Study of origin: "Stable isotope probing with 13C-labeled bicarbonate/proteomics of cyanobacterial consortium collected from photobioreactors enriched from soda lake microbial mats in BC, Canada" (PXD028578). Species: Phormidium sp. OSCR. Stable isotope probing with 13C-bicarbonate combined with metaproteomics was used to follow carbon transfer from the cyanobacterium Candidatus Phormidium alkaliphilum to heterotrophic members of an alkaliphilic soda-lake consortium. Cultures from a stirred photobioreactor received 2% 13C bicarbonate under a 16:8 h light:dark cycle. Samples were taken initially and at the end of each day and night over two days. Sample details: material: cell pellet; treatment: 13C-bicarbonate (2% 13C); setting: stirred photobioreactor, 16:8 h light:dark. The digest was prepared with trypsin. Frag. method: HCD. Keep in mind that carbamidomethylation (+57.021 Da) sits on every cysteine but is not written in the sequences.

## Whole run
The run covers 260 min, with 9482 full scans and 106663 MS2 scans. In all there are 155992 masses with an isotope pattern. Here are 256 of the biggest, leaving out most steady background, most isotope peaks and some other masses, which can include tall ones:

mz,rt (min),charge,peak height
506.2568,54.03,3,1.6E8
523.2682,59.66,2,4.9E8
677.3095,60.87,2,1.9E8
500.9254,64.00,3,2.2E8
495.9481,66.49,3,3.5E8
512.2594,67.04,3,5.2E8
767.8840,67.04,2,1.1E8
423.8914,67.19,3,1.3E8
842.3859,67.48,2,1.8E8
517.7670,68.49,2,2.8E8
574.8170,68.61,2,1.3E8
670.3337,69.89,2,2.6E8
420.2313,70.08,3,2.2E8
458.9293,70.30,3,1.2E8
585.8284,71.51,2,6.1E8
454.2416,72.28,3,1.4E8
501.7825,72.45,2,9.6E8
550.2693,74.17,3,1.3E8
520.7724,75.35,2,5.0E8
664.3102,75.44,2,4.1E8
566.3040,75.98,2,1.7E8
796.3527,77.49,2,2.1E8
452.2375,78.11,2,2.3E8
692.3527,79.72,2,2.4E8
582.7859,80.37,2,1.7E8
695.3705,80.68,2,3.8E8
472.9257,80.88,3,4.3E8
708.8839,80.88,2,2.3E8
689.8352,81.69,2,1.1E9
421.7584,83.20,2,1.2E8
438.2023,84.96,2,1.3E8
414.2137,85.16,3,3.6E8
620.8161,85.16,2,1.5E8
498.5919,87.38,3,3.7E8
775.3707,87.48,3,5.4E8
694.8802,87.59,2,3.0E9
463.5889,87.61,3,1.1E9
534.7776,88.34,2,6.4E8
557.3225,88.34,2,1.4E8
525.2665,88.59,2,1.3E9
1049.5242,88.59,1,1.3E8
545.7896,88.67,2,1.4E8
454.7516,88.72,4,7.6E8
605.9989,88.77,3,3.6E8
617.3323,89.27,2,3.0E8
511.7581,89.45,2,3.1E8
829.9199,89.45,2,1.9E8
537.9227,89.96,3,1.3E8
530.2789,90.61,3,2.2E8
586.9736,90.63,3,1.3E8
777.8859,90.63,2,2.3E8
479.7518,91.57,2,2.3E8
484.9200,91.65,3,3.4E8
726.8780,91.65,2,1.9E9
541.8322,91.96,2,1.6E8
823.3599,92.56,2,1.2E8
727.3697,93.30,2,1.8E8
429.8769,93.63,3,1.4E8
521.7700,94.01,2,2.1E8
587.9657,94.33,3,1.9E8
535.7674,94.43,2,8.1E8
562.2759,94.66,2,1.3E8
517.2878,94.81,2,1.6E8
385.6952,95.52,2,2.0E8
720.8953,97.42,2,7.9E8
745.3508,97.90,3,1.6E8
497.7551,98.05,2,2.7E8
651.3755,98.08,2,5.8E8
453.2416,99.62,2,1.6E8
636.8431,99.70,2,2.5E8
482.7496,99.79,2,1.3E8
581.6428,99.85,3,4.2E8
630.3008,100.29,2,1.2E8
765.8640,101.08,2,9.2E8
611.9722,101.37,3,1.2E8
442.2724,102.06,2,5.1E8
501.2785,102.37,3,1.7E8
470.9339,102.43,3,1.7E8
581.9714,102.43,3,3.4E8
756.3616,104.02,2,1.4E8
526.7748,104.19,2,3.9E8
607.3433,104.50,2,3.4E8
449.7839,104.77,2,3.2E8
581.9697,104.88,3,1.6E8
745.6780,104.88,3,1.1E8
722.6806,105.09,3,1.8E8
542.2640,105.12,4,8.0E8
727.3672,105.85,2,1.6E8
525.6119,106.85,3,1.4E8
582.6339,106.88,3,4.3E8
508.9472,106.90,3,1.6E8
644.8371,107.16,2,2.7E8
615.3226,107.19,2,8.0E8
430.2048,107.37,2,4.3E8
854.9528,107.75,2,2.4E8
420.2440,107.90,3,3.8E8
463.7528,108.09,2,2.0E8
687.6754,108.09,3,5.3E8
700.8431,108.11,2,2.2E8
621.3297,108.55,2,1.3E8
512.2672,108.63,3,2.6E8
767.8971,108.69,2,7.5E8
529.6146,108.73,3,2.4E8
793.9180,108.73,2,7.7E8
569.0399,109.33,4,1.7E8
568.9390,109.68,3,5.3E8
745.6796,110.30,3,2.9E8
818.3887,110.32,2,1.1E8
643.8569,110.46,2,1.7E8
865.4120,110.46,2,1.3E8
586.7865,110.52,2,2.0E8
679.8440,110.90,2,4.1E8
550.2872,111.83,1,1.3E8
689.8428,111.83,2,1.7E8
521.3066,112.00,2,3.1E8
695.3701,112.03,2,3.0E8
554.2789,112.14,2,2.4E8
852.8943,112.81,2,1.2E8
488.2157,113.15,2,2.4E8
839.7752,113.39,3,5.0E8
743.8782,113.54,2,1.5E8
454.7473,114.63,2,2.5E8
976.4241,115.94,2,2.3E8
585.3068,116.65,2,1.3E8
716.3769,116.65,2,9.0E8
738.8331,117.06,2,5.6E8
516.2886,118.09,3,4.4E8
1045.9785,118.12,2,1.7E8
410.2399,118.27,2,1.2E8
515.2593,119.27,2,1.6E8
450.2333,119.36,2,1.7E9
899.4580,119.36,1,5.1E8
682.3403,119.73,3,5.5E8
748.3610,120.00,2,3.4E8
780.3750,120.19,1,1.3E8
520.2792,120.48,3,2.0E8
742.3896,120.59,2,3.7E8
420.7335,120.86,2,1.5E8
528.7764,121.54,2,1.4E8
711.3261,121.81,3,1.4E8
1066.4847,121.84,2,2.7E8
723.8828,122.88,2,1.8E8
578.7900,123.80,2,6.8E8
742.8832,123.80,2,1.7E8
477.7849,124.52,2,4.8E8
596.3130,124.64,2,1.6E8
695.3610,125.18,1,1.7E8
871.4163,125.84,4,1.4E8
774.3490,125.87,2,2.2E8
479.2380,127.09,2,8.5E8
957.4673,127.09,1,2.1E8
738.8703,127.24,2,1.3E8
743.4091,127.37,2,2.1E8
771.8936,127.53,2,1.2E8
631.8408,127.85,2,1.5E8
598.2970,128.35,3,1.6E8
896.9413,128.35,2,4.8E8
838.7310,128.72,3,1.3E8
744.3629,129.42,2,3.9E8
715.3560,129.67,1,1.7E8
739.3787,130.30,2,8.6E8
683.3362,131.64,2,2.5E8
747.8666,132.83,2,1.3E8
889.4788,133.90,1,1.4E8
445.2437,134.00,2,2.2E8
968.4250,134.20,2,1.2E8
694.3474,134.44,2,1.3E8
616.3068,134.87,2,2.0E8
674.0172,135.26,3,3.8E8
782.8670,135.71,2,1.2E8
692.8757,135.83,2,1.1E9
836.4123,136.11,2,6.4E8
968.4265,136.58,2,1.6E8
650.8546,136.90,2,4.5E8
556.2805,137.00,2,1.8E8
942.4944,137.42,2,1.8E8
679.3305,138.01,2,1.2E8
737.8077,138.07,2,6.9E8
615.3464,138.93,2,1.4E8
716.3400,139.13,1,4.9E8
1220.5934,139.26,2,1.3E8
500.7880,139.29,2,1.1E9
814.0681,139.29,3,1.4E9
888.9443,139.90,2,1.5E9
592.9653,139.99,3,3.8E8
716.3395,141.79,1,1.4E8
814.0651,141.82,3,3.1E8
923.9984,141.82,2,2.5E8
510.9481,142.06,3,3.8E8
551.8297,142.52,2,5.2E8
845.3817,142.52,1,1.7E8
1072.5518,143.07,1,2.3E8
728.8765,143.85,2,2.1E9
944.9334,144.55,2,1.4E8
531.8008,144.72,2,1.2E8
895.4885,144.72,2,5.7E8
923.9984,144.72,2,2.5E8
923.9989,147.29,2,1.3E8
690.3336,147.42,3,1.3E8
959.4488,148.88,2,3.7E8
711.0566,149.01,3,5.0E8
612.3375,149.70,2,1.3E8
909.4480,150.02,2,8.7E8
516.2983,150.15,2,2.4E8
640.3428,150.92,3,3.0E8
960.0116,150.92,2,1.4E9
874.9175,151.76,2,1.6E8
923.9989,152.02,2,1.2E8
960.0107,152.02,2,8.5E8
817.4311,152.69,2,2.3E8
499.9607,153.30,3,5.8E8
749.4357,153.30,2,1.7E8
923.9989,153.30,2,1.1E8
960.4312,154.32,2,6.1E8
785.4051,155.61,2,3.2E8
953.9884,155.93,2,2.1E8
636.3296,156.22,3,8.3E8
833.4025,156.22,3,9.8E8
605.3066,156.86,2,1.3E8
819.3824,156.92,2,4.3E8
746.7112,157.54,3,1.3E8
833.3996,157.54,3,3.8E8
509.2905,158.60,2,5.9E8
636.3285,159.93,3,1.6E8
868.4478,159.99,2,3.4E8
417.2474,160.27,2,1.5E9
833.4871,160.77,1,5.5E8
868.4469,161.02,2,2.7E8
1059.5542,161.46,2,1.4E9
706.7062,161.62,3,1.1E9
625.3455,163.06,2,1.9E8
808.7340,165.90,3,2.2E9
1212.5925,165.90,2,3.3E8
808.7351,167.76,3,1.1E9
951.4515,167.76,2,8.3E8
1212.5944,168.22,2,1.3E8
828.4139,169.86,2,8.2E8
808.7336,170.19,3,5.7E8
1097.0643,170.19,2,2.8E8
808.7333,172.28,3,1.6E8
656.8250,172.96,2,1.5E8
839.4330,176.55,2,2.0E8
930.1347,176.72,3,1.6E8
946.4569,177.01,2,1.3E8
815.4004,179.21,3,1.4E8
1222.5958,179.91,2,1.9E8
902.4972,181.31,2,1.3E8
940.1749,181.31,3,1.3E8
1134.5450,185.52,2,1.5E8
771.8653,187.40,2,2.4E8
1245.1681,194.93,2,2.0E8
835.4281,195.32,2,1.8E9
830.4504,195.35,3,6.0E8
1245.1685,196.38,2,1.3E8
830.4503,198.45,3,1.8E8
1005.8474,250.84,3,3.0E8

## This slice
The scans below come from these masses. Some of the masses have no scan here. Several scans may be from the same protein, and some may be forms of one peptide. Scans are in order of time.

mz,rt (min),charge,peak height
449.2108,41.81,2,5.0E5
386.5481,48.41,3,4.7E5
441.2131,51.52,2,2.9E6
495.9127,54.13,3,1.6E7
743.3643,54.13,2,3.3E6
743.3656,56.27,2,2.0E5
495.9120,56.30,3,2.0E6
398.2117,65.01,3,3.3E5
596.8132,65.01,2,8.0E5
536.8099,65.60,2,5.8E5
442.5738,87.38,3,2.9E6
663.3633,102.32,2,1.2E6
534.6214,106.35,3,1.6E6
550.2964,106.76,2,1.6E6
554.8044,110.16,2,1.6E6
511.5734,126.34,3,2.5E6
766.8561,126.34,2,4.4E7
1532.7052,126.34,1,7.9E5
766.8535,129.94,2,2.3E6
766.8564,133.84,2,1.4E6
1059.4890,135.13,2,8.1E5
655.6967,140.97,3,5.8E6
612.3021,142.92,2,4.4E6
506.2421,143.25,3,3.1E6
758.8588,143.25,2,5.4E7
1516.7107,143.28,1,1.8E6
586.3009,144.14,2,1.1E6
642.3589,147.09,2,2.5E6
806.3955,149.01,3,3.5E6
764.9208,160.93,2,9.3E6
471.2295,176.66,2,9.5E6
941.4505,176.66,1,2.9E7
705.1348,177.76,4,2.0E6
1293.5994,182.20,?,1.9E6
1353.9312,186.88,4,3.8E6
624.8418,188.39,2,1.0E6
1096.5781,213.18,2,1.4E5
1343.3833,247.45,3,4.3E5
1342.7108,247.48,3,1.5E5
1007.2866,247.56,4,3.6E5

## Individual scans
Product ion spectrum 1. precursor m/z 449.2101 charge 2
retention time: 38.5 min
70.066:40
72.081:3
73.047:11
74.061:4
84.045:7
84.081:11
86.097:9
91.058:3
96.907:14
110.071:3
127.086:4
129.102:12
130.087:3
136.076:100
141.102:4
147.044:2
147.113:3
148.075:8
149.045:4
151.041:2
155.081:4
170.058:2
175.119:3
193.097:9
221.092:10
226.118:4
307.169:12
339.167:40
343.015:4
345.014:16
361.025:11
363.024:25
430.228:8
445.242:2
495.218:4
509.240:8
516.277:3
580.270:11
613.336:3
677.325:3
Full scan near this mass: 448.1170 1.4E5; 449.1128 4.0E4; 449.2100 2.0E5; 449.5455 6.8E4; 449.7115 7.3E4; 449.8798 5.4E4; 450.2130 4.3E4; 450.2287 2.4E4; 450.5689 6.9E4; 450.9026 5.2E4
Assignment: YGPANM(+15.99)TK 95%
Peak assignments:
70.07  P immonium
74.06  T immonium
84.08  K-NH3 immonium
127.09  GP-CO internal
129.10  y1-H2O
130.09  y1-NH3
136.08  Y immonium
147.11  y1
155.08  GP internal
193.10  a2
221.09  b2
226.12  GPA internal
307.17  y6-CH4SO^2+
339.17  y6^2+
445.24  y4-CH4SO
509.24  y4
516.28  y5-CH4SO
580.27  y5
677.33  y6

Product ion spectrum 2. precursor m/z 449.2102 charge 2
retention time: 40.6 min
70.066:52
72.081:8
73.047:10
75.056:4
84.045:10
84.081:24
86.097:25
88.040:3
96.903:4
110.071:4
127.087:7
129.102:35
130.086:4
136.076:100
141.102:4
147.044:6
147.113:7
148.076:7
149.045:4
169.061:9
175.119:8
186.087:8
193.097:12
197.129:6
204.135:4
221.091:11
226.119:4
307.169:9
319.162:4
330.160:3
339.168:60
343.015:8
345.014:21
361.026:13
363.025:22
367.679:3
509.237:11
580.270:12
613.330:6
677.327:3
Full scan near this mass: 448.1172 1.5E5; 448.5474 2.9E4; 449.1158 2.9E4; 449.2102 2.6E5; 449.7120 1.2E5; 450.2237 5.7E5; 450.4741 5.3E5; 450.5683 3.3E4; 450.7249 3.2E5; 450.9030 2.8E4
The same precursor as scan 1, but 2 min later. Recurring here: scan 1's b2, y1, y4, y5, y6 and y6^2+.
Assignment: YGPANM(+15.99)TK 98%
Peak assignments:
70.07  P immonium
84.08  K-NH3 immonium
129.10  y1-H2O
130.09  y1-NH3
136.08  Y immonium
147.11  y1
186.09  AN internal
193.10  a2
221.09  b2
226.12  GPA internal
307.17  y6-CH4SO^2+
330.16  y6-H2O^2+
339.17  y6^2+
367.68  y7^2+
509.24  y4
580.27  y5
613.33  y6-CH4SO
677.33  y6

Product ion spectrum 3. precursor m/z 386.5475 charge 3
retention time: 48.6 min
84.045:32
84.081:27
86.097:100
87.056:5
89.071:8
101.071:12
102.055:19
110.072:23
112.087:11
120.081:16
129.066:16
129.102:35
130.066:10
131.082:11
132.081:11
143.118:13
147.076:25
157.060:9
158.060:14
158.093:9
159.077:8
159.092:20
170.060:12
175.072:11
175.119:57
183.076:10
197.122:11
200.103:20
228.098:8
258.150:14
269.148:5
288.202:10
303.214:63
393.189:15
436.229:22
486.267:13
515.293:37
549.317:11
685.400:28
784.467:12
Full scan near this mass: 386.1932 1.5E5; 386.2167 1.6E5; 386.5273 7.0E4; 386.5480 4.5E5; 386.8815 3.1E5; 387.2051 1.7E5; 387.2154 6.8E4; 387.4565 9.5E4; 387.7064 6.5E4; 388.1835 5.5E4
Assignment: SSAQVGIPDKR 95%
Peak assignments:
84.05  Q-NH3 immonium
84.08  K-NH3 immonium
86.10  L/I immonium
101.07  Q immonium
112.09  R-NH3 immonium
131.08  SA-CO internal
147.08  a2
157.06  b2-H2O
158.09  y1-NH3
159.08  SA internal
175.07  b2
175.12  y1
200.10  AQ internal
228.10  b3-H2O
258.15  y4^2+
303.21  y2
515.29  y4
685.40  y6
784.47  y7

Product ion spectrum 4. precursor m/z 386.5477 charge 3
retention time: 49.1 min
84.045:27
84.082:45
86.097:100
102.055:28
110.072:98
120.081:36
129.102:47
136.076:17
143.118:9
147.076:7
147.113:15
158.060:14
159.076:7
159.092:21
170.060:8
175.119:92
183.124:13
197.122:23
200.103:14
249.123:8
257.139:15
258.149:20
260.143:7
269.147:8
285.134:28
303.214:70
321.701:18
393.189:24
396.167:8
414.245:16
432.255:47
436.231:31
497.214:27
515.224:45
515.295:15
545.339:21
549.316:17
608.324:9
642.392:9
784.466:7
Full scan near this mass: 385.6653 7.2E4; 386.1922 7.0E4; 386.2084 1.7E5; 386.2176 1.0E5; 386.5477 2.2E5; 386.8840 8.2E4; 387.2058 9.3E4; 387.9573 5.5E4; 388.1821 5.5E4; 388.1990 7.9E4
Same precursor as scan 3. Recurring here: that scan's y1, y2, y4, y4^2+ and y7.
Assignment: SSAQVGIPDKR 60%
Peak assignments:
84.05  Q-NH3 immonium
84.08  K-NH3 immonium
86.10  L/I immonium
147.08  a2
175.12  y1
258.15  y4^2+
303.21  y2
515.30  y4
784.47  y7

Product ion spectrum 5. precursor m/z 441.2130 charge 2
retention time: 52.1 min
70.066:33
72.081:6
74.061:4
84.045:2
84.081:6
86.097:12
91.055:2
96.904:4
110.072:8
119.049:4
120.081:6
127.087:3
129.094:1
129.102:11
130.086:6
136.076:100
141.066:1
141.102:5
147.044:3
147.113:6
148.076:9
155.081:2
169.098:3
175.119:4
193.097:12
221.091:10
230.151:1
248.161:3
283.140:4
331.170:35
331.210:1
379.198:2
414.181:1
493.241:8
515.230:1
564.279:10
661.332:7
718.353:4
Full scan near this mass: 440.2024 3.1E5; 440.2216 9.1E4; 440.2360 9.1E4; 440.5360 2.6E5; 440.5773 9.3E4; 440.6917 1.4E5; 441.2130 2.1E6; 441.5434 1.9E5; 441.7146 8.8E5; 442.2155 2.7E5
Relative to scan 1, this peptide measures about 15.99 Da lighter. Recurring here: scan 1's b2 and y1. Moved by the same mass, divided by the ion's charge: that scan's y4 to 493.24, y5 to 564.28, y6 to 661.33, y6^2+ to 331.17.
Assignment: YGPANMTK 99%
Peak assignments:
70.07  P immonium
74.06  T immonium
84.08  K-NH3 immonium
127.09  GP-CO internal
129.10  y1-H2O
130.09  y1-NH3
136.08  Y immonium
141.10  PA-CO internal
147.11  y1
155.08  GP internal
169.10  PA internal
193.10  a2
221.09  b2
230.15  y2-H2O
248.16  y2
283.14  PAN internal
331.17  y6^2+
379.20  y3
414.18  PANM internal
493.24  y4
515.23  PANMT internal
564.28  y5
661.33  y6
718.35  y7

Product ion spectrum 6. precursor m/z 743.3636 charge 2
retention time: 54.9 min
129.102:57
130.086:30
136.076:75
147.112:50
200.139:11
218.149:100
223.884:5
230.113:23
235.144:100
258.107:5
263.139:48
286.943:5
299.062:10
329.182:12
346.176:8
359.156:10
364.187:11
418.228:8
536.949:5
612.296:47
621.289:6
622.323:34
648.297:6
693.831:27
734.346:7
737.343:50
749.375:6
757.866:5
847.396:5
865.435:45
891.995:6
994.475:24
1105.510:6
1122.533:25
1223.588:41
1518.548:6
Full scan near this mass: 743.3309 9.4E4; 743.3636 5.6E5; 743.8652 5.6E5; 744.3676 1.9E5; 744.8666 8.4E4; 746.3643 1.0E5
Assignment: VYTQEKDGFAEAK 99%
Peak assignments:
129.10  y1-H2O
130.09  y1-NH3
136.08  Y immonium
147.11  y1
200.14  y2-H2O
218.15  y2
230.11  TQ internal
235.14  a2
258.11  QE internal
263.14  b2
329.18  y3-H2O
346.18  b3-H2O
359.16  TQE internal
364.19  b3
418.23  y4
612.30  y11^2+
621.29  b5
622.32  y6
693.83  y12^2+
734.35  precursor-H2O^2+
737.34  y7
749.38  b6
847.40  b7-NH3
865.44  y8
994.48  y9
1105.51  y10-NH3
1122.53  y10
1223.59  y11

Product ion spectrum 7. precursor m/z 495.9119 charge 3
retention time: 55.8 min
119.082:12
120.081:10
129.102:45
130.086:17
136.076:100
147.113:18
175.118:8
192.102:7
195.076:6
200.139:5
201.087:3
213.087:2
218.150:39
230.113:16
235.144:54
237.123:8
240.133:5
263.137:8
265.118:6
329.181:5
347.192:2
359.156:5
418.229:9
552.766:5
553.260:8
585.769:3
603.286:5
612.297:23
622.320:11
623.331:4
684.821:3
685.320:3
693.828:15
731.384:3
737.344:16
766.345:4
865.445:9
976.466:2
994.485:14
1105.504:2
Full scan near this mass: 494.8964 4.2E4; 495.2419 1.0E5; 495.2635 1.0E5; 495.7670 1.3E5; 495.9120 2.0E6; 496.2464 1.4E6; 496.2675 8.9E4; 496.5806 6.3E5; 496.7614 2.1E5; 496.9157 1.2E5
Same neutral mass as scan 6, at another charge. Shared peaks include scan 6's y2, y4, y6, y7, y8, y9, y11^2+ and y12^2+.
Assignment: VYTQEKDGFAEAK 99%
Peak assignments:
120.08  F immonium
129.10  y1-H2O
130.09  y1-NH3
136.08  Y immonium
147.11  y1
200.14  y2-H2O
201.09  AE internal
218.15  y2
230.11  TQ internal
235.14  a2
237.12  YT-CO internal
263.14  b2
265.12  YT internal
329.18  y3-H2O
347.19  y3
359.16  TQE internal
418.23  y4
552.77  y10-H2O^2+
553.26  y10-NH3^2+
612.30  y11^2+
622.32  y6
684.82  y12-H2O^2+
685.32  y12-NH3^2+
693.83  y12^2+
737.34  y7
865.45  y8
976.47  y9-H2O
994.49  y9
1105.50  y10-NH3

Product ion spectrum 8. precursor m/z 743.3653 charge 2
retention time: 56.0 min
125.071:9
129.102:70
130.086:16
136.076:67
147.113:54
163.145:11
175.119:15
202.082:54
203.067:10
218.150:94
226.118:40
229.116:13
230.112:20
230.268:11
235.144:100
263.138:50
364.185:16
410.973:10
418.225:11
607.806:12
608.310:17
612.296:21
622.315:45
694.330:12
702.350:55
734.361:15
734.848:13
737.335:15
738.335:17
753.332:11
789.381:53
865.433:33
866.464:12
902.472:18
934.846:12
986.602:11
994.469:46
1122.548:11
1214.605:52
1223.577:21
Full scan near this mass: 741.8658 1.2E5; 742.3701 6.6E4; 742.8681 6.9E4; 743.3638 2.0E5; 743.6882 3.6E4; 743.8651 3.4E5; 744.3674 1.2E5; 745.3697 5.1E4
The same neutral mass as scan 7, in a different charge state and at about the same time. Recurring here: scan 7's y1, y2, y4, y6, y7, y8, y9 and y11^2+.
Assignment: VYTQEKDGFAEAK 99%
Peak assignments:
129.10  y1-H2O
130.09  y1-NH3
136.08  Y immonium
147.11  y1
218.15  y2
230.11  TQ internal
235.14  a2
263.14  b2
364.19  b3
418.23  y4
612.30  y11^2+
622.32  y6
734.36  precursor-H2O^2+
734.85  precursor-NH3^2+
737.34  y7
865.43  y8
994.47  y9
1122.55  y10
1223.58  y11

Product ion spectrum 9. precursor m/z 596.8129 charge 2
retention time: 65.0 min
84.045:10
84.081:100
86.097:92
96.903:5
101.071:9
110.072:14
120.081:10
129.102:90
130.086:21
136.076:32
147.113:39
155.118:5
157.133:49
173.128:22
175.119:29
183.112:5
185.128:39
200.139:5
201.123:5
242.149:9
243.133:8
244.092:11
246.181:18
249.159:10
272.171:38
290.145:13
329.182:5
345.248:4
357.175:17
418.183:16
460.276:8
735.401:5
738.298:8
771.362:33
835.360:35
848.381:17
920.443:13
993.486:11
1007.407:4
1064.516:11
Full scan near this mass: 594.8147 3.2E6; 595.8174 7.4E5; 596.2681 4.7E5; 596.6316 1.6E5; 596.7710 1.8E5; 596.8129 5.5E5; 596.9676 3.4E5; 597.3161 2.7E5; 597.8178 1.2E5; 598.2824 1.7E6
Assignment: KAEEFQDVVK 99%
Peak assignments:
84.05  E-H2O immonium
84.08  K-NH3 immonium
101.07  Q immonium
120.08  F immonium
129.10  y1-H2O
130.09  y1-NH3
147.11  y1
183.11  b2-NH3
200.14  b2
246.18  y2
329.18  b3
345.25  y3
460.28  y4
735.40  y6
848.38  b7
993.49  y8
1064.52  y9

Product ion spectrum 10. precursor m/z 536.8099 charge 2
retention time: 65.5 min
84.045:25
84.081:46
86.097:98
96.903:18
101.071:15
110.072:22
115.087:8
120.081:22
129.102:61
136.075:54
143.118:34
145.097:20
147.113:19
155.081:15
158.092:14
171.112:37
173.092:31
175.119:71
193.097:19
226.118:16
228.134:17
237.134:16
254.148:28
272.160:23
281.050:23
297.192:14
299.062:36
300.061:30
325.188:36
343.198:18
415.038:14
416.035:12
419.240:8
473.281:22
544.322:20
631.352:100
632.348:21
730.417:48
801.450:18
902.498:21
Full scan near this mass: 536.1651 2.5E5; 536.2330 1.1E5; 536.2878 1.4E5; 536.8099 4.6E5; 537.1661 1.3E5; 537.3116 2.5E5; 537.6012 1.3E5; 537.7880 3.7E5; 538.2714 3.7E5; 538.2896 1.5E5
Assignment: VATAVSAAVQR 99%
Peak assignments:
84.05  Q-NH3 immonium
101.07  Q immonium
143.12  a2
145.10  AT-CO internal
155.08  AT-H2O internal
158.09  y1-NH3
171.11  b2
173.09  AT internal
175.12  y1
228.13  VQ internal
254.15  b3-H2O
272.16  b3
325.19  b4-H2O
343.20  b4
473.28  y4
544.32  y5
631.35  y6
730.42  y7
801.45  y8
902.50  y9

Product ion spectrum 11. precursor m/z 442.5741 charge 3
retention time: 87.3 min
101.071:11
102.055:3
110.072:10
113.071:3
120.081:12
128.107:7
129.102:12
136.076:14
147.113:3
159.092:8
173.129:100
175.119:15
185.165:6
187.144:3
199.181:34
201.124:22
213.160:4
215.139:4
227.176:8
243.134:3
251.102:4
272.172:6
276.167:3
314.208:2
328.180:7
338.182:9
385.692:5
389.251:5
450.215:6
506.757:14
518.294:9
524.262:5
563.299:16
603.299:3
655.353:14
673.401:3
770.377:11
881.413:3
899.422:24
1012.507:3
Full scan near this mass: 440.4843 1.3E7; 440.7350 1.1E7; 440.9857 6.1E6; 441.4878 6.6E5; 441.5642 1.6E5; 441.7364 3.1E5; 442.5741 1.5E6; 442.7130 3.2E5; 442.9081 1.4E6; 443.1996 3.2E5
Assignment: TVLIEDHELTR 99%
Peak assignments:
102.06  E immonium
110.07  H immonium
173.13  a2
175.12  y1
185.17  VL-CO internal
187.14  LT-CO internal
199.18  LI-CO internal
201.12  b2
213.16  VL internal
215.14  LT internal
227.18  LI internal
243.13  IE internal
276.17  y2
314.21  b3
328.18  y5^2+
385.69  y6^2+
389.25  y3
450.22  y7^2+
506.76  y8^2+
518.29  y4
563.30  y9^2+
655.35  y5
770.38  y6
881.41  y7-H2O
899.42  y7
1012.51  y8

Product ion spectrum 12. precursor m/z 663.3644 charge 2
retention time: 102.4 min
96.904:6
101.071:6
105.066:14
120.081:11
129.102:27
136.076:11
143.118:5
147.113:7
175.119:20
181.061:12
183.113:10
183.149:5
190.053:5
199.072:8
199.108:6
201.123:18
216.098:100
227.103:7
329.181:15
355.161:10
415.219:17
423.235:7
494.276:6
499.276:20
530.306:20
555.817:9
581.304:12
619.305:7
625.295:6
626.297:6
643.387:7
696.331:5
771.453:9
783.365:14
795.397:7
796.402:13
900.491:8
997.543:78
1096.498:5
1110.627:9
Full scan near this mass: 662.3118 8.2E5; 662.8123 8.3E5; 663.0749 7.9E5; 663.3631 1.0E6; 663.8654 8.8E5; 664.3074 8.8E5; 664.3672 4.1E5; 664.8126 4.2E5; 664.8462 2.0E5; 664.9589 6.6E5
Assignment: SQLPEQLGGQIR 99%
Peak assignments:
101.07  Q immonium
175.12  y1
199.07  b2-NH3
199.11  PE-CO internal
216.10  b2
227.10  PE internal
329.18  b3
355.16  PEQ internal
499.28  y9^2+
530.31  y5
555.82  y10^2+
643.39  y6
771.45  y7
900.49  y8
997.54  y9
1110.63  y10

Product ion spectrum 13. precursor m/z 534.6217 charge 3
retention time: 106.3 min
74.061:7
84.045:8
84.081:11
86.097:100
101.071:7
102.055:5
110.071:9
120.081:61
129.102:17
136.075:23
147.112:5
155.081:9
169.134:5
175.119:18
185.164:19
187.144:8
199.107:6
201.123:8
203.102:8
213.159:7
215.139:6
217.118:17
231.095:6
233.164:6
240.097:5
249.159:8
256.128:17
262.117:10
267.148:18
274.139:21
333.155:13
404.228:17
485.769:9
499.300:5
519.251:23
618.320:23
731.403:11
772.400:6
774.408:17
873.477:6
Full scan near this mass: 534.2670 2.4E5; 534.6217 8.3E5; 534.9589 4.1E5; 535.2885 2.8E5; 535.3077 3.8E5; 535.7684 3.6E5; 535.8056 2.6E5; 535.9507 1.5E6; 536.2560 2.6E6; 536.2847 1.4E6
Assignment: AKADGIDTVIVDTAGR 90%
From: Signal recognition particle protein (ffh, A0A1U7J8P2, Phormidium tenue)
Peak assignments:
74.06  T immonium
84.08  K-NH3 immonium
86.10  L/I immonium
175.12  y1
404.23  y4
519.25  y5
618.32  y6
731.40  y7

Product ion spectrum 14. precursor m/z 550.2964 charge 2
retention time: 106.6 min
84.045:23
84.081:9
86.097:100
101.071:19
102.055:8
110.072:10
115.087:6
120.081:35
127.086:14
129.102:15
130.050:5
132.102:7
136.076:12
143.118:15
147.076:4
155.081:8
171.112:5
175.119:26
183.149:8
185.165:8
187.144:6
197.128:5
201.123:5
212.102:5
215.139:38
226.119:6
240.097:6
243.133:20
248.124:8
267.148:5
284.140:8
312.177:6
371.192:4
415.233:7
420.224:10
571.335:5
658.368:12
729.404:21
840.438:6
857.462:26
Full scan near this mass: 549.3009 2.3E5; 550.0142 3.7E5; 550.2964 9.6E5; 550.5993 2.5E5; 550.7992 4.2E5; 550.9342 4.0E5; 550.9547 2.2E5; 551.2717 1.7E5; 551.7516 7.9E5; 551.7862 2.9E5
Assignment: LEQASRPWL 99%
Peak assignments:
84.05  E-H2O immonium
86.10  L/I immonium
101.07  Q immonium
102.06  E immonium
132.10  y1
215.14  a2
243.13  b2
284.14  PW internal
371.19  b3
415.23  y3
571.34  y4
658.37  y5
729.40  y6
840.44  y7-NH3
857.46  y7

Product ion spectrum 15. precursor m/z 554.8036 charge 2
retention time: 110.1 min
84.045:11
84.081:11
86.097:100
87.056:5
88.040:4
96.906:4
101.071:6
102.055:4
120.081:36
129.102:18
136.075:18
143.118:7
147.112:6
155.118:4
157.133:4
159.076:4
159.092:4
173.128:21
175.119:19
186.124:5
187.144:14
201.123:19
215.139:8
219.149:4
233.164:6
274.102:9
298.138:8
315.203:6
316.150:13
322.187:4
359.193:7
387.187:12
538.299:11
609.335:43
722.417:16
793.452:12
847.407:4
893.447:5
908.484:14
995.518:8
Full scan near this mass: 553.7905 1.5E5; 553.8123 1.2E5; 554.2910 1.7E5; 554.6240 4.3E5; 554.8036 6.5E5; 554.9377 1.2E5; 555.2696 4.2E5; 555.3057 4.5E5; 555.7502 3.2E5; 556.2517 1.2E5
Assignment: LSDAIATYVR 99%
Peak assignments:
86.10  L/I immonium
88.04  D immonium
136.08  Y immonium
173.13  a2
175.12  y1
201.12  b2
274.10  SDA internal
298.14  b3-H2O
316.15  b3
359.19  a4
387.19  b4
538.30  y4
609.34  y5
722.42  y6
793.45  y7
908.48  y8
995.52  y9

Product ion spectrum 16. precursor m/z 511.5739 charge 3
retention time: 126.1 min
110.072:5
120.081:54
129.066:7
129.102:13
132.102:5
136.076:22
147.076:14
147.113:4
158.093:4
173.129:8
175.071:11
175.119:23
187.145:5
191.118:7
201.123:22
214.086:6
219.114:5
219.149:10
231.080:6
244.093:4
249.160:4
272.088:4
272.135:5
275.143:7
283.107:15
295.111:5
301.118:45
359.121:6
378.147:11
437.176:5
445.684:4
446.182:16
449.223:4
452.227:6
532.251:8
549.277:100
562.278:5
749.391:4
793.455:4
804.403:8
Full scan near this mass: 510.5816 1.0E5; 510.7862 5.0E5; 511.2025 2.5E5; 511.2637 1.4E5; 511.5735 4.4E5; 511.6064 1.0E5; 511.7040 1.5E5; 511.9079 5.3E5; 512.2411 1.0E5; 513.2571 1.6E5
Assignment: SSDSIFM(+15.99)TVPYNR 90%
Peak assignments:
120.08  F immonium
136.08  Y immonium
147.08  a2
158.09  y1-NH3
173.13  SI-CO internal
175.07  b2
175.12  y1
201.12  SI internal
272.09  b3-H2O
272.14  y2-NH3
275.14  y4^2+
295.11  FM(+15.99) internal
359.12  b4-H2O
452.23  y3
532.25  y4-NH3
549.28  y4
749.39  y6

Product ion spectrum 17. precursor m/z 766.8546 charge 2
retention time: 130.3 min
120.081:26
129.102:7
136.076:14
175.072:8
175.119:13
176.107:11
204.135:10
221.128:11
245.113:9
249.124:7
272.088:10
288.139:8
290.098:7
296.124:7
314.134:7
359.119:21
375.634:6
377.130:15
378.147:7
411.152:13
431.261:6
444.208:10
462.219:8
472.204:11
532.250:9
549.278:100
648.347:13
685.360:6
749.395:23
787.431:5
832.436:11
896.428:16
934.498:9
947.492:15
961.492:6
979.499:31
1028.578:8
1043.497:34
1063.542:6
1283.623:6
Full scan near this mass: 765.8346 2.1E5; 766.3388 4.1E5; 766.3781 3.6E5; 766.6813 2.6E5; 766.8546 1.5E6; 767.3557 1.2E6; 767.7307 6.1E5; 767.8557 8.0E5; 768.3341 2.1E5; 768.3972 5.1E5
Same neutral mass as scan 16, in a different charge state, but 4 min later. Recurring here: that scan's b2, y1, y4 and y6.
Assignment: SSDSIFM(+15.99)TVPYNR 99%
Peak assignments:
120.08  F immonium
136.08  Y immonium
175.07  b2
175.12  y1
272.09  b3-H2O
290.10  b3
359.12  b4-H2O
377.13  b4
472.20  b5-H2O
532.25  y4-NH3
549.28  y4
648.35  y5
749.40  y6
832.44  y7-CH4SO
896.43  y7
979.50  y8-CH4SO
1043.50  y8

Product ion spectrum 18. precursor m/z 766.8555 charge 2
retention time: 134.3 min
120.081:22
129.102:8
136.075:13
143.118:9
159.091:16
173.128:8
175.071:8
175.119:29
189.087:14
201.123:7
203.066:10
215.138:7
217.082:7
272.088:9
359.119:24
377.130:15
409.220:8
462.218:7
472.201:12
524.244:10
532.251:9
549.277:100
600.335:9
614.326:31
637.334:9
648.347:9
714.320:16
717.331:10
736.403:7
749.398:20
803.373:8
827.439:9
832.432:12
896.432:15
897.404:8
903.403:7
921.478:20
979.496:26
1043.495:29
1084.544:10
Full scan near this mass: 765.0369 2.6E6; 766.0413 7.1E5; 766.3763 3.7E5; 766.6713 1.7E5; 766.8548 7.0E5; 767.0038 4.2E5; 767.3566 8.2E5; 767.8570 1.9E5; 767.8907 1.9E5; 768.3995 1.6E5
The same precursor as scan 17, but 4 min later. The peaks in common include scan 17's b2, b4, y1, y4, y5, y6, y7 and y8.
Assignment: SSDSIFM(+15.99)TVPYNR 99%
Peak assignments:
120.08  F immonium
136.08  Y immonium
173.13  SI-CO internal
175.07  b2
175.12  y1
201.12  SI internal
203.07  SD internal
272.09  b3-H2O
359.12  b4-H2O
377.13  b4
472.20  b5-H2O
532.25  y4-NH3
549.28  y4
648.35  y5
749.40  y6
832.43  y7-CH4SO
896.43  y7
979.50  y8-CH4SO
1043.50  y8

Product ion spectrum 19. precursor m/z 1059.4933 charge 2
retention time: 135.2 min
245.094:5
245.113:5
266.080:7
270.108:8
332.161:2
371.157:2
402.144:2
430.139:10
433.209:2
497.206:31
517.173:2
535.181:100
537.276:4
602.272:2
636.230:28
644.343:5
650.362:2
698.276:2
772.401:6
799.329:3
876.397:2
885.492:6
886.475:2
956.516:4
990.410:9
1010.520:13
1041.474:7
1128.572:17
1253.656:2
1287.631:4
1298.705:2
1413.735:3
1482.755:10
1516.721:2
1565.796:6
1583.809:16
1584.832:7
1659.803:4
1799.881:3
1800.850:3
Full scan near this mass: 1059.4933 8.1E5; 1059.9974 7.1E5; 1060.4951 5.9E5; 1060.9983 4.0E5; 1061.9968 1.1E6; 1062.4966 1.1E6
Assignment: MKEAALQIAGDPSGITPGDCS 90%
Peak assignments:
266.08  y2
270.11  GDP internal
371.16  TPGD internal
430.14  PGDC internal
517.17  y5-H2O
535.18  y5
636.23  y6
644.34  b6
772.40  b7
885.49  b8
956.52  b9
990.41  y10
1128.57  b11
1482.76  b15
1565.80  b16-H2O
1583.81  b16

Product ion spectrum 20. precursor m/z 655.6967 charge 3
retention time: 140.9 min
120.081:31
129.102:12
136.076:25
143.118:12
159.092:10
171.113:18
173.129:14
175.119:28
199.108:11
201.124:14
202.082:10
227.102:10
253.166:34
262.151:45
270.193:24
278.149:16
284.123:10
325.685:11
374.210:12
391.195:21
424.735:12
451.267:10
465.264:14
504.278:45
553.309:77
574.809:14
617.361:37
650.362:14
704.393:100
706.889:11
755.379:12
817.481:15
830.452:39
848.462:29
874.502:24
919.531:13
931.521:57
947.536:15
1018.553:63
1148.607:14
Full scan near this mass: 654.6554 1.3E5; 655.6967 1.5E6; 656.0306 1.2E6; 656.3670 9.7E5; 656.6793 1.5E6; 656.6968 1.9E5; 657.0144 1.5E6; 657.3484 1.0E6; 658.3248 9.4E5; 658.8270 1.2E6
Assignment: LRPGEPPTVSGGLSLLESR 99%
Peak assignments:
143.12  GL-CO internal
171.11  GL internal
173.13  TV-CO internal
175.12  y1
199.11  PT internal
201.12  TV internal
202.08  SGG internal
227.10  EP internal
253.17  b2-NH3
262.15  y2
270.19  b2
284.12  PGE internal
325.69  b6^2+
374.21  b7^2+
391.20  y3
424.74  b8^2+
465.26  b9-H2O^2+
504.28  y4
553.31  b5
574.81  b12^2+
617.36  y5
650.36  b6
704.39  y6
706.89  y14^2+
817.48  y7
830.45  b8-H2O
848.46  b8
874.50  y8
919.53  a9
931.52  y9
947.54  b9
1018.55  y10
1148.61  b12

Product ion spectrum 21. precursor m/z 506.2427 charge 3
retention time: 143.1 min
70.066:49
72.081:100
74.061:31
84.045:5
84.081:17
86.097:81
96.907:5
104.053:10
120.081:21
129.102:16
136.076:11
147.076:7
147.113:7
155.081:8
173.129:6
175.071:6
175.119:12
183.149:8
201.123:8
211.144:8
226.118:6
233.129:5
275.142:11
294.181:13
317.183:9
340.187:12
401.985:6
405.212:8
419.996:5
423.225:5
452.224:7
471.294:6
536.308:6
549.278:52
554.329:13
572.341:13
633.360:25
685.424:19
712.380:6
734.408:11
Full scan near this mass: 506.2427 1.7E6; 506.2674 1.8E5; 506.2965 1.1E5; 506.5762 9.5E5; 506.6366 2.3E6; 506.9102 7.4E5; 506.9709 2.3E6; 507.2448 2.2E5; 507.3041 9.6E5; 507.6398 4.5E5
Compared with scan 17, the neutral mass is about 15.99 Da lighter. Recurring here: that scan's b2, y1 and y4.
Assignment: SSDSIFMTVPYNR 90%
Peak assignments:
70.07  P immonium
72.08  V immonium
74.06  T immonium
86.10  L/I immonium
104.05  M immonium
120.08  F immonium
136.08  Y immonium
147.08  a2
173.13  SI-CO internal
175.07  b2
175.12  y1
201.12  SI internal
275.14  y4^2+
452.22  y3
549.28  y4
Another precursor seems to contribute: KGTAITLVTPLEFK, charge 3, m/z 506.64; its peaks: y1 147.11, y2 294.18, y3 423.23, b5 471.29, y4 536.31, b6 572.34, y5 633.36, b7 685.42, y6 734.41

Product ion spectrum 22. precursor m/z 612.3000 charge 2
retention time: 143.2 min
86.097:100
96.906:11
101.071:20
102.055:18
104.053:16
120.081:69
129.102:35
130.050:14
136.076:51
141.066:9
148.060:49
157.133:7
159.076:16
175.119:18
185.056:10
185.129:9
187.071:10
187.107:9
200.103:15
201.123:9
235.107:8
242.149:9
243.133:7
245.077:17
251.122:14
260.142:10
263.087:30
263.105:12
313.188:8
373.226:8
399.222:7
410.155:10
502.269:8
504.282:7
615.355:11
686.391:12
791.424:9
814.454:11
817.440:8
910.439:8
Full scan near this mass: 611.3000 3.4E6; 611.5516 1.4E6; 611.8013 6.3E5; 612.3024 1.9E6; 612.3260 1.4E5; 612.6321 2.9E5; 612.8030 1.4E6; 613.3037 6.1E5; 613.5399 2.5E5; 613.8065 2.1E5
Assignment: MKLELAQFDE 99%
Peak assignments:
86.10  L/I immonium
101.07  Q immonium
102.06  E immonium
104.05  M immonium
120.08  F immonium
130.05  y1-H2O
148.06  y1
157.13  LA-CO internal
185.13  LA internal
200.10  AQ internal
243.13  LE internal
245.08  y2-H2O
260.14  b2
263.09  y2
313.19  LAQ internal
373.23  b3
410.16  y3
502.27  b4
615.36  b5
686.39  b6
814.45  b7

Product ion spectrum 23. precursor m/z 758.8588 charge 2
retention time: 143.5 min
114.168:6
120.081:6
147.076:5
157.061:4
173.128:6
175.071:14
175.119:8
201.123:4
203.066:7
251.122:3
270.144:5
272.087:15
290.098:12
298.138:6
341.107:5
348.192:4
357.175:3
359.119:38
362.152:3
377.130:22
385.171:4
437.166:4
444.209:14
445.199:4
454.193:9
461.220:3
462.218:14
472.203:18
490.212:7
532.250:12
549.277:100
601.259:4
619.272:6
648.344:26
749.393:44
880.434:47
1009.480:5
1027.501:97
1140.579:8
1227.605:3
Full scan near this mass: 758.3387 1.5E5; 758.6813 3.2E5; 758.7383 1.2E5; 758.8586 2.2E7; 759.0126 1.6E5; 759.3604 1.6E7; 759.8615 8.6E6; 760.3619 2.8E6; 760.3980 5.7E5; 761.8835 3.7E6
Same neutral mass as scan 21, at another charge and at about the same time. Shared peaks include that scan's b2, y1 and y4.
Assignment: SSDSIFMTVPYNR 99%
Peak assignments:
120.08  F immonium
147.08  a2
157.06  b2-H2O
173.13  SI-CO internal
175.07  b2
175.12  y1
201.12  SI internal
203.07  SD internal
272.09  b3-H2O
290.10  b3
348.19  SIF internal
359.12  b4-H2O
377.13  b4
462.22  a5
472.20  b5-H2O
490.21  b5
532.25  y4-NH3
549.28  y4
619.27  b6-H2O
648.34  y5
749.39  y6
880.43  y7
1027.50  y8
1140.58  y9
1227.61  y10

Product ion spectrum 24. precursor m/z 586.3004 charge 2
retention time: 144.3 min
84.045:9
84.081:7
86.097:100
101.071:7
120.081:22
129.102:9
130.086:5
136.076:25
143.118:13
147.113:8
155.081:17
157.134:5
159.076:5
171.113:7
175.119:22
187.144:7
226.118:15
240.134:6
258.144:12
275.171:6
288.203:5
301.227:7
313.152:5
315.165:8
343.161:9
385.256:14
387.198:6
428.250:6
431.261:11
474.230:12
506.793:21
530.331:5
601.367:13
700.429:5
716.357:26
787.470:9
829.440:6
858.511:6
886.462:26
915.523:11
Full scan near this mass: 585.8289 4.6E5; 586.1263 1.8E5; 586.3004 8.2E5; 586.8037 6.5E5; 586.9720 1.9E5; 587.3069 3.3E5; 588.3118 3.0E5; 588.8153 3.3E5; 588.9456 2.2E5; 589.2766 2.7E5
Assignment: N(+0.98)GIGIELSPDR 95%
Peak assignments:
84.05  E-H2O immonium
86.10  L/I immonium
143.12  GI-CO internal
171.11  GI internal
175.12  y1
258.14  a3
315.17  a4
343.16  b4
387.20  y3
474.23  y4
716.36  y6
829.44  y7
886.46  y8

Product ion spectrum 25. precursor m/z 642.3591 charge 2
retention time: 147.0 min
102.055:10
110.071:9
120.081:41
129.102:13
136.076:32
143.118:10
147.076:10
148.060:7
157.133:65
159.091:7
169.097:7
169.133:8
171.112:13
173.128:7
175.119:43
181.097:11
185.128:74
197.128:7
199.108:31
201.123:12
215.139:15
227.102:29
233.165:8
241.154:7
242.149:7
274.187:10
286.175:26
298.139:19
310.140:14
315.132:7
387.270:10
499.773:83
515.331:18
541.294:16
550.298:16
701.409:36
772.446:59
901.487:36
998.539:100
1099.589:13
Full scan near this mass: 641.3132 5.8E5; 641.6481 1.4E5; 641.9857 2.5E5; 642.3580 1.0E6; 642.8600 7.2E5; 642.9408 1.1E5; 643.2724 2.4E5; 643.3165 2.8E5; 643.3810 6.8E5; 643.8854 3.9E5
Assignment: none found

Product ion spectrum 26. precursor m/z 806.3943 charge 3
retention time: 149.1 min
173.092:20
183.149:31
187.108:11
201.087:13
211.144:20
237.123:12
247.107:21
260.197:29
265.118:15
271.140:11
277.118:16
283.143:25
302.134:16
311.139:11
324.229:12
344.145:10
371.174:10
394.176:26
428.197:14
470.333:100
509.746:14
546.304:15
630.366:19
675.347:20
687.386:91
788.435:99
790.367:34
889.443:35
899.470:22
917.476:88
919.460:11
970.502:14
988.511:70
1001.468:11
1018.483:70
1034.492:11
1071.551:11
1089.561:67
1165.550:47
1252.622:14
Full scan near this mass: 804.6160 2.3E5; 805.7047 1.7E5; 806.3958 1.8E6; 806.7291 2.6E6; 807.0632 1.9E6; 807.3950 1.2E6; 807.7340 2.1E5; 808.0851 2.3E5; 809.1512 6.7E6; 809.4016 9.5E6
Assignment: VGNKFEDVEFYTAETGCPIIK 99%
Peak assignments:
173.09  TA internal
183.15  PI-CO internal
201.09  AE internal
211.14  PI internal
237.12  YT-CO internal
247.11  YT-H2O internal
260.20  y2
265.12  YT internal
271.14  b3
277.12  FE internal
283.14  FY-CO internal
302.13  TAE internal
311.14  FY internal
324.23  PII internal
344.15  EDV internal
371.17  CPI internal
428.20  GCPI internal
470.33  y4
509.75  b9^2+
546.30  b5
630.37  y5
675.35  b6
687.39  y6
788.44  y7
790.37  b7
889.44  b8
899.47  y8-H2O
917.48  y8
970.50  y9-H2O
988.51  y9
1018.48  b9
1071.55  y10-H2O
1089.56  y10
1165.55  b10
1252.62  y11

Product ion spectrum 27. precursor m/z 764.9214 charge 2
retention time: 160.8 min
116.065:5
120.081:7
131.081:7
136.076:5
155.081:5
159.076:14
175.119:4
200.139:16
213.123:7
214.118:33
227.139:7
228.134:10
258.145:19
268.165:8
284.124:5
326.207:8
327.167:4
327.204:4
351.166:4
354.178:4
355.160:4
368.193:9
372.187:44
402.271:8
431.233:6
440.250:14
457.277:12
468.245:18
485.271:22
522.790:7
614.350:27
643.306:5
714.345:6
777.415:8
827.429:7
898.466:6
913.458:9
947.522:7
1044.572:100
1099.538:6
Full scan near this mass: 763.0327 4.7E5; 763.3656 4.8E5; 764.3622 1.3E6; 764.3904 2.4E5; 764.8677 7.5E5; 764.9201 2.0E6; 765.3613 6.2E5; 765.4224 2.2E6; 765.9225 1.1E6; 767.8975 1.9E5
Assignment: SAVNIPGLYPDALAK 99%
Peak assignments:
131.08  a2
136.08  Y immonium
155.08  PG internal
159.08  b2
200.14  y2-H2O
214.12  VN internal
228.13  NI internal
258.15  b3
268.17  IPG internal
284.12  PDA internal
327.20  VNI internal
354.18  b4-H2O
355.16  b4-NH3
372.19  b4
402.27  y4
457.28  a5
468.25  b5-NH3
485.27  b5
522.79  y10^2+
614.35  y6
643.31  PGLYPD internal
777.42  y7
898.47  b9-NH3
947.52  y9
1044.57  y10

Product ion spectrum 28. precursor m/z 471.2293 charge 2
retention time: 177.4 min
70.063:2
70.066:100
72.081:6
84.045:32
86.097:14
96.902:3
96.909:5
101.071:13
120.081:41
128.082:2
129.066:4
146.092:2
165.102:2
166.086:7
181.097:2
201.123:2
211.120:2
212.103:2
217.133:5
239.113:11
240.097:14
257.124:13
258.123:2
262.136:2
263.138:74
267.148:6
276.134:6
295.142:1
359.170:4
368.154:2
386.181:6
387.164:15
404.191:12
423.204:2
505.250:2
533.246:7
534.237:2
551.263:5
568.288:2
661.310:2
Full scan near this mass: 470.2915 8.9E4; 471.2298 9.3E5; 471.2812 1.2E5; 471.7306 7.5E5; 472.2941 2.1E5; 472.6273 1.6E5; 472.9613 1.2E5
Assignment: QQFFQPF 98%
Peak assignments:
70.07  P immonium
84.05  Q-NH3 immonium
101.07  a1
120.08  F immonium
166.09  y1
239.11  b2-H2O
240.10  b2-NH3
257.12  b2
263.14  y2
267.15  FF-CO internal
276.13  QF internal
295.14  FF internal
386.18  b3-H2O
387.16  b3-NH3
404.19  b3
423.20  QFF internal
533.25  b4-H2O
534.24  b4-NH3
551.26  b4
661.31  b5-H2O

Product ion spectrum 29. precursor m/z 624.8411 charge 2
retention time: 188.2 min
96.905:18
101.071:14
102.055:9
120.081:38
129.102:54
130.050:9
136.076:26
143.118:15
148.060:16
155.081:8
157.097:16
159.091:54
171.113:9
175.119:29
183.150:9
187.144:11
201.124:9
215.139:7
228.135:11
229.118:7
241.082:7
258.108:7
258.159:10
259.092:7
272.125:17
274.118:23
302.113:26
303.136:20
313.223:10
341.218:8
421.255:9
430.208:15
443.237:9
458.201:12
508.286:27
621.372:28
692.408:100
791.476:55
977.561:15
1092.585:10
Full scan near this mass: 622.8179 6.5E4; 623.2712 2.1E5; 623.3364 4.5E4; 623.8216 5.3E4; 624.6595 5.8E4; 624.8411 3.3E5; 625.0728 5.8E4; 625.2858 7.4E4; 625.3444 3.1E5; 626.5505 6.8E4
Assignment: GVDWVALSFVR 99%
From: Pyruvate kinase (Osc7112_3931, K9VJJ2, Phormidium nigroviride)
Peak assignments:
120.08  F immonium
129.10  a2
143.12  VA-CO internal
157.10  b2
159.09  W immonium
171.11  VA internal
175.12  y1
201.12  LS internal
272.13  b3
274.12  DW-CO internal
302.11  DW internal
421.26  y3
430.21  a4
458.20  b4
508.29  y4
621.37  y5
692.41  y6
791.48  y7
977.56  y8
1092.59  y9

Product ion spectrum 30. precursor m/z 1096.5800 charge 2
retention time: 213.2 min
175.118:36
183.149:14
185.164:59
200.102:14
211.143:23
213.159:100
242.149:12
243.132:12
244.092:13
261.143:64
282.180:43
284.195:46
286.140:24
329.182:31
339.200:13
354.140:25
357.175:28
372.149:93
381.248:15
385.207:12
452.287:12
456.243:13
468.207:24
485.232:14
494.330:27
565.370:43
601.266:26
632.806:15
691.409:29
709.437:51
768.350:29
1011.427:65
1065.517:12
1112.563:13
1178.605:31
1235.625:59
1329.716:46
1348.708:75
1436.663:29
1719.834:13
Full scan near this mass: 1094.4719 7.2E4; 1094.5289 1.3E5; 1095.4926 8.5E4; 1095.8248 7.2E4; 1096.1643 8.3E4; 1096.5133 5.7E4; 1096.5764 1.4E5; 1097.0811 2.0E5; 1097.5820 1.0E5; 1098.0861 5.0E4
Assignment: VIAPIAGSPADDAGIQAGDIVLE 99%
Peak assignments:
183.15  PI-CO internal
185.16  a2
200.10  QA internal
211.14  PI internal
213.16  b2
242.15  IQ internal
243.13  y2-H2O
244.09  DAG internal
261.14  y2
282.18  IAP internal
284.20  b3
286.14  GDI internal
329.18  IAGS internal
339.20  PIAG internal
357.18  DAGI internal
372.15  QAGD internal
381.25  b4
385.21  GDIV internal
494.33  b5
565.37  b6
691.41  b8-H2O
1178.61  b13
1235.63  b14
1348.71  b15
1719.83  b19

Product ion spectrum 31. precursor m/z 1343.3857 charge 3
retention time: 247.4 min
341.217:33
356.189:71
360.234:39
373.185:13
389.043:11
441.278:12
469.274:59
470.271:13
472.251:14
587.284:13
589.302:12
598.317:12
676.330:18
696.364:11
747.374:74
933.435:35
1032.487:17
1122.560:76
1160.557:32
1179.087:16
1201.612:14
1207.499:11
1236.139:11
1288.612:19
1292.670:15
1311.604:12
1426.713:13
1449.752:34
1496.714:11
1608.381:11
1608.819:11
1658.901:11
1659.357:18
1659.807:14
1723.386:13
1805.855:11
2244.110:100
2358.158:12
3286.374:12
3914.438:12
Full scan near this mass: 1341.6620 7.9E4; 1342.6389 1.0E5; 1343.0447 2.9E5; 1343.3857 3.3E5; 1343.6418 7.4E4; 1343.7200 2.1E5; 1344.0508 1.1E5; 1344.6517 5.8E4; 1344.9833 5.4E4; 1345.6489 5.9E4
Assignment: IQNLLETGFLEGQILIPQFVLEELQQVADASNDGKR as its M+2 isotope 65%; alternatively IQNLLETGFLEGQ(+0.98)ILIPQFVLEELQQVADASNDGKR as its M+1 isotope 25%
A deamidated peptide is hard to tell from a heavier isotope of the unmodified one.
Peak assignments, taking the likeliest candidate:
341.22  NLL internal
356.19  b3
360.23  y3
373.19  PQF internal
441.28  a4
469.27  b4
472.25  PQFV internal
589.30  y5
676.33  y6
747.37  y7
933.44  y9
1032.49  y10
1122.56  y20^2+
1160.56  y11
1179.09  y21^2+
1288.61  y12
1426.71  b13-NH3
1659.81  y15
2244.11  y20

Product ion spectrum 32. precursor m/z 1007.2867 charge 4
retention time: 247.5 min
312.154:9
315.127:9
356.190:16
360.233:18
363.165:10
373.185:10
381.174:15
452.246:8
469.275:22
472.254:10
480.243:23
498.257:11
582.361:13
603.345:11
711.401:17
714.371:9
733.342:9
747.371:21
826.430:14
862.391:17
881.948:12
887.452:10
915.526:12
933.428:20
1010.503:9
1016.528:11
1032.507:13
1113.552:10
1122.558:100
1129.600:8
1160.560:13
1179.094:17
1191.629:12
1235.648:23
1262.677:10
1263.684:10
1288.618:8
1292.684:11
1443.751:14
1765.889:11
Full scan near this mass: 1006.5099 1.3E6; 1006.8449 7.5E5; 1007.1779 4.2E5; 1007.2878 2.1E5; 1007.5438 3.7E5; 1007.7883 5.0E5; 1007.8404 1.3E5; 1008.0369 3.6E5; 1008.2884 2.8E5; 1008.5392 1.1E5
Assignment: IQNLLETGFLEGQILIPQFVLEELQQVADASNDGKR 90%
Peak assignments:
315.13  EGQ internal
356.19  b3
360.23  y3
373.19  PQF internal
452.25  b4-NH3
469.28  b4
472.25  PQFV internal
582.36  b5
711.40  b6
747.37  y7
862.39  y8
933.43  y9
1016.53  b9
1032.51  y10
1113.55  y20-H2O^2+
1122.56  y20^2+
1160.56  y11
1179.09  y21^2+
1235.65  y22^2+
1288.62  y12
1443.75  b13

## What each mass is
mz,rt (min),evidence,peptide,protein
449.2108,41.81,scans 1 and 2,YGPANM(+15.99)TK,-
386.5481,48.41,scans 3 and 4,SSAQVGIPDKR,-
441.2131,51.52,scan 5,YGPANMTK,-
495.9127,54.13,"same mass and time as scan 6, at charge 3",VYTQEKDGFAEAK,-
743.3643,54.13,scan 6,VYTQEKDGFAEAK,-
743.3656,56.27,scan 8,VYTQEKDGFAEAK,-
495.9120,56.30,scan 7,VYTQEKDGFAEAK,-
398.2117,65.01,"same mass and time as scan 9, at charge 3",KAEEFQDVVK,-
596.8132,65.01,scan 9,KAEEFQDVVK,-
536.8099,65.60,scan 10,VATAVSAAVQR,-
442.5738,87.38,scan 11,TVLIEDHELTR,-
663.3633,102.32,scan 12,SQLPEQLGGQIR,-
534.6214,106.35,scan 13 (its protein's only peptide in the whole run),AKADGIDTVIVDTAGR,ffh (rests on one peptide)
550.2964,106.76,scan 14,LEQASRPWL,-
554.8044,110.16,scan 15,LSDAIATYVR,-
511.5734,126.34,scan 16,SSDSIFM(+15.99)TVPYNR,-
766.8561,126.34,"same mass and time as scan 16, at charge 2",SSDSIFM(+15.99)TVPYNR,-
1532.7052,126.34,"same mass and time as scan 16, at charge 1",SSDSIFM(+15.99)TVPYNR,-
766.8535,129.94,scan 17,SSDSIFM(+15.99)TVPYNR,-
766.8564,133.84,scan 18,SSDSIFM(+15.99)TVPYNR,-
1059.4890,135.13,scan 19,MKEAALQIAGDPSGITPGDCS,-
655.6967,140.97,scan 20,LRPGEPPTVSGGLSLLESR,-
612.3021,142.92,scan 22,MKLELAQFDE,-
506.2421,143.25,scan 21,SSDSIFMTVPYNR,-
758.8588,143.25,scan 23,SSDSIFMTVPYNR,-
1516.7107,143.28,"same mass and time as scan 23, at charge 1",SSDSIFMTVPYNR,-
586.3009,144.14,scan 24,N(+0.98)GIGIELSPDR,-
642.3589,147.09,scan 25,unknown,-
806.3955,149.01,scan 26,VGNKFEDVEFYTAETGCPIIK,-
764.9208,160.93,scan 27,SAVNIPGLYPDALAK,-
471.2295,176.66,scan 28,QQFFQPF,-
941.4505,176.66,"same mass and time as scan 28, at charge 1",QQFFQPF,-
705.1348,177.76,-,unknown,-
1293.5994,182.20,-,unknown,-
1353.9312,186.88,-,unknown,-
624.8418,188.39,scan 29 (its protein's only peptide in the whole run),GVDWVALSFVR,Pyruvate kinase (K9VJJ2) (rests on one peptide)
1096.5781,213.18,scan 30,VIAPIAGSPADDAGIQAGDIVLE,-
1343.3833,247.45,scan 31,IQNLLETGFLEGQILIPQFVLEELQQVADASNDGKR as its M+2 isotope (uncertain),-
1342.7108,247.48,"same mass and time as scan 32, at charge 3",IQNLLETGFLEGQILIPQFVLEELQQVADASNDGKR,-
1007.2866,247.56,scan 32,IQNLLETGFLEGQILIPQFVLEELQQVADASNDGKR,-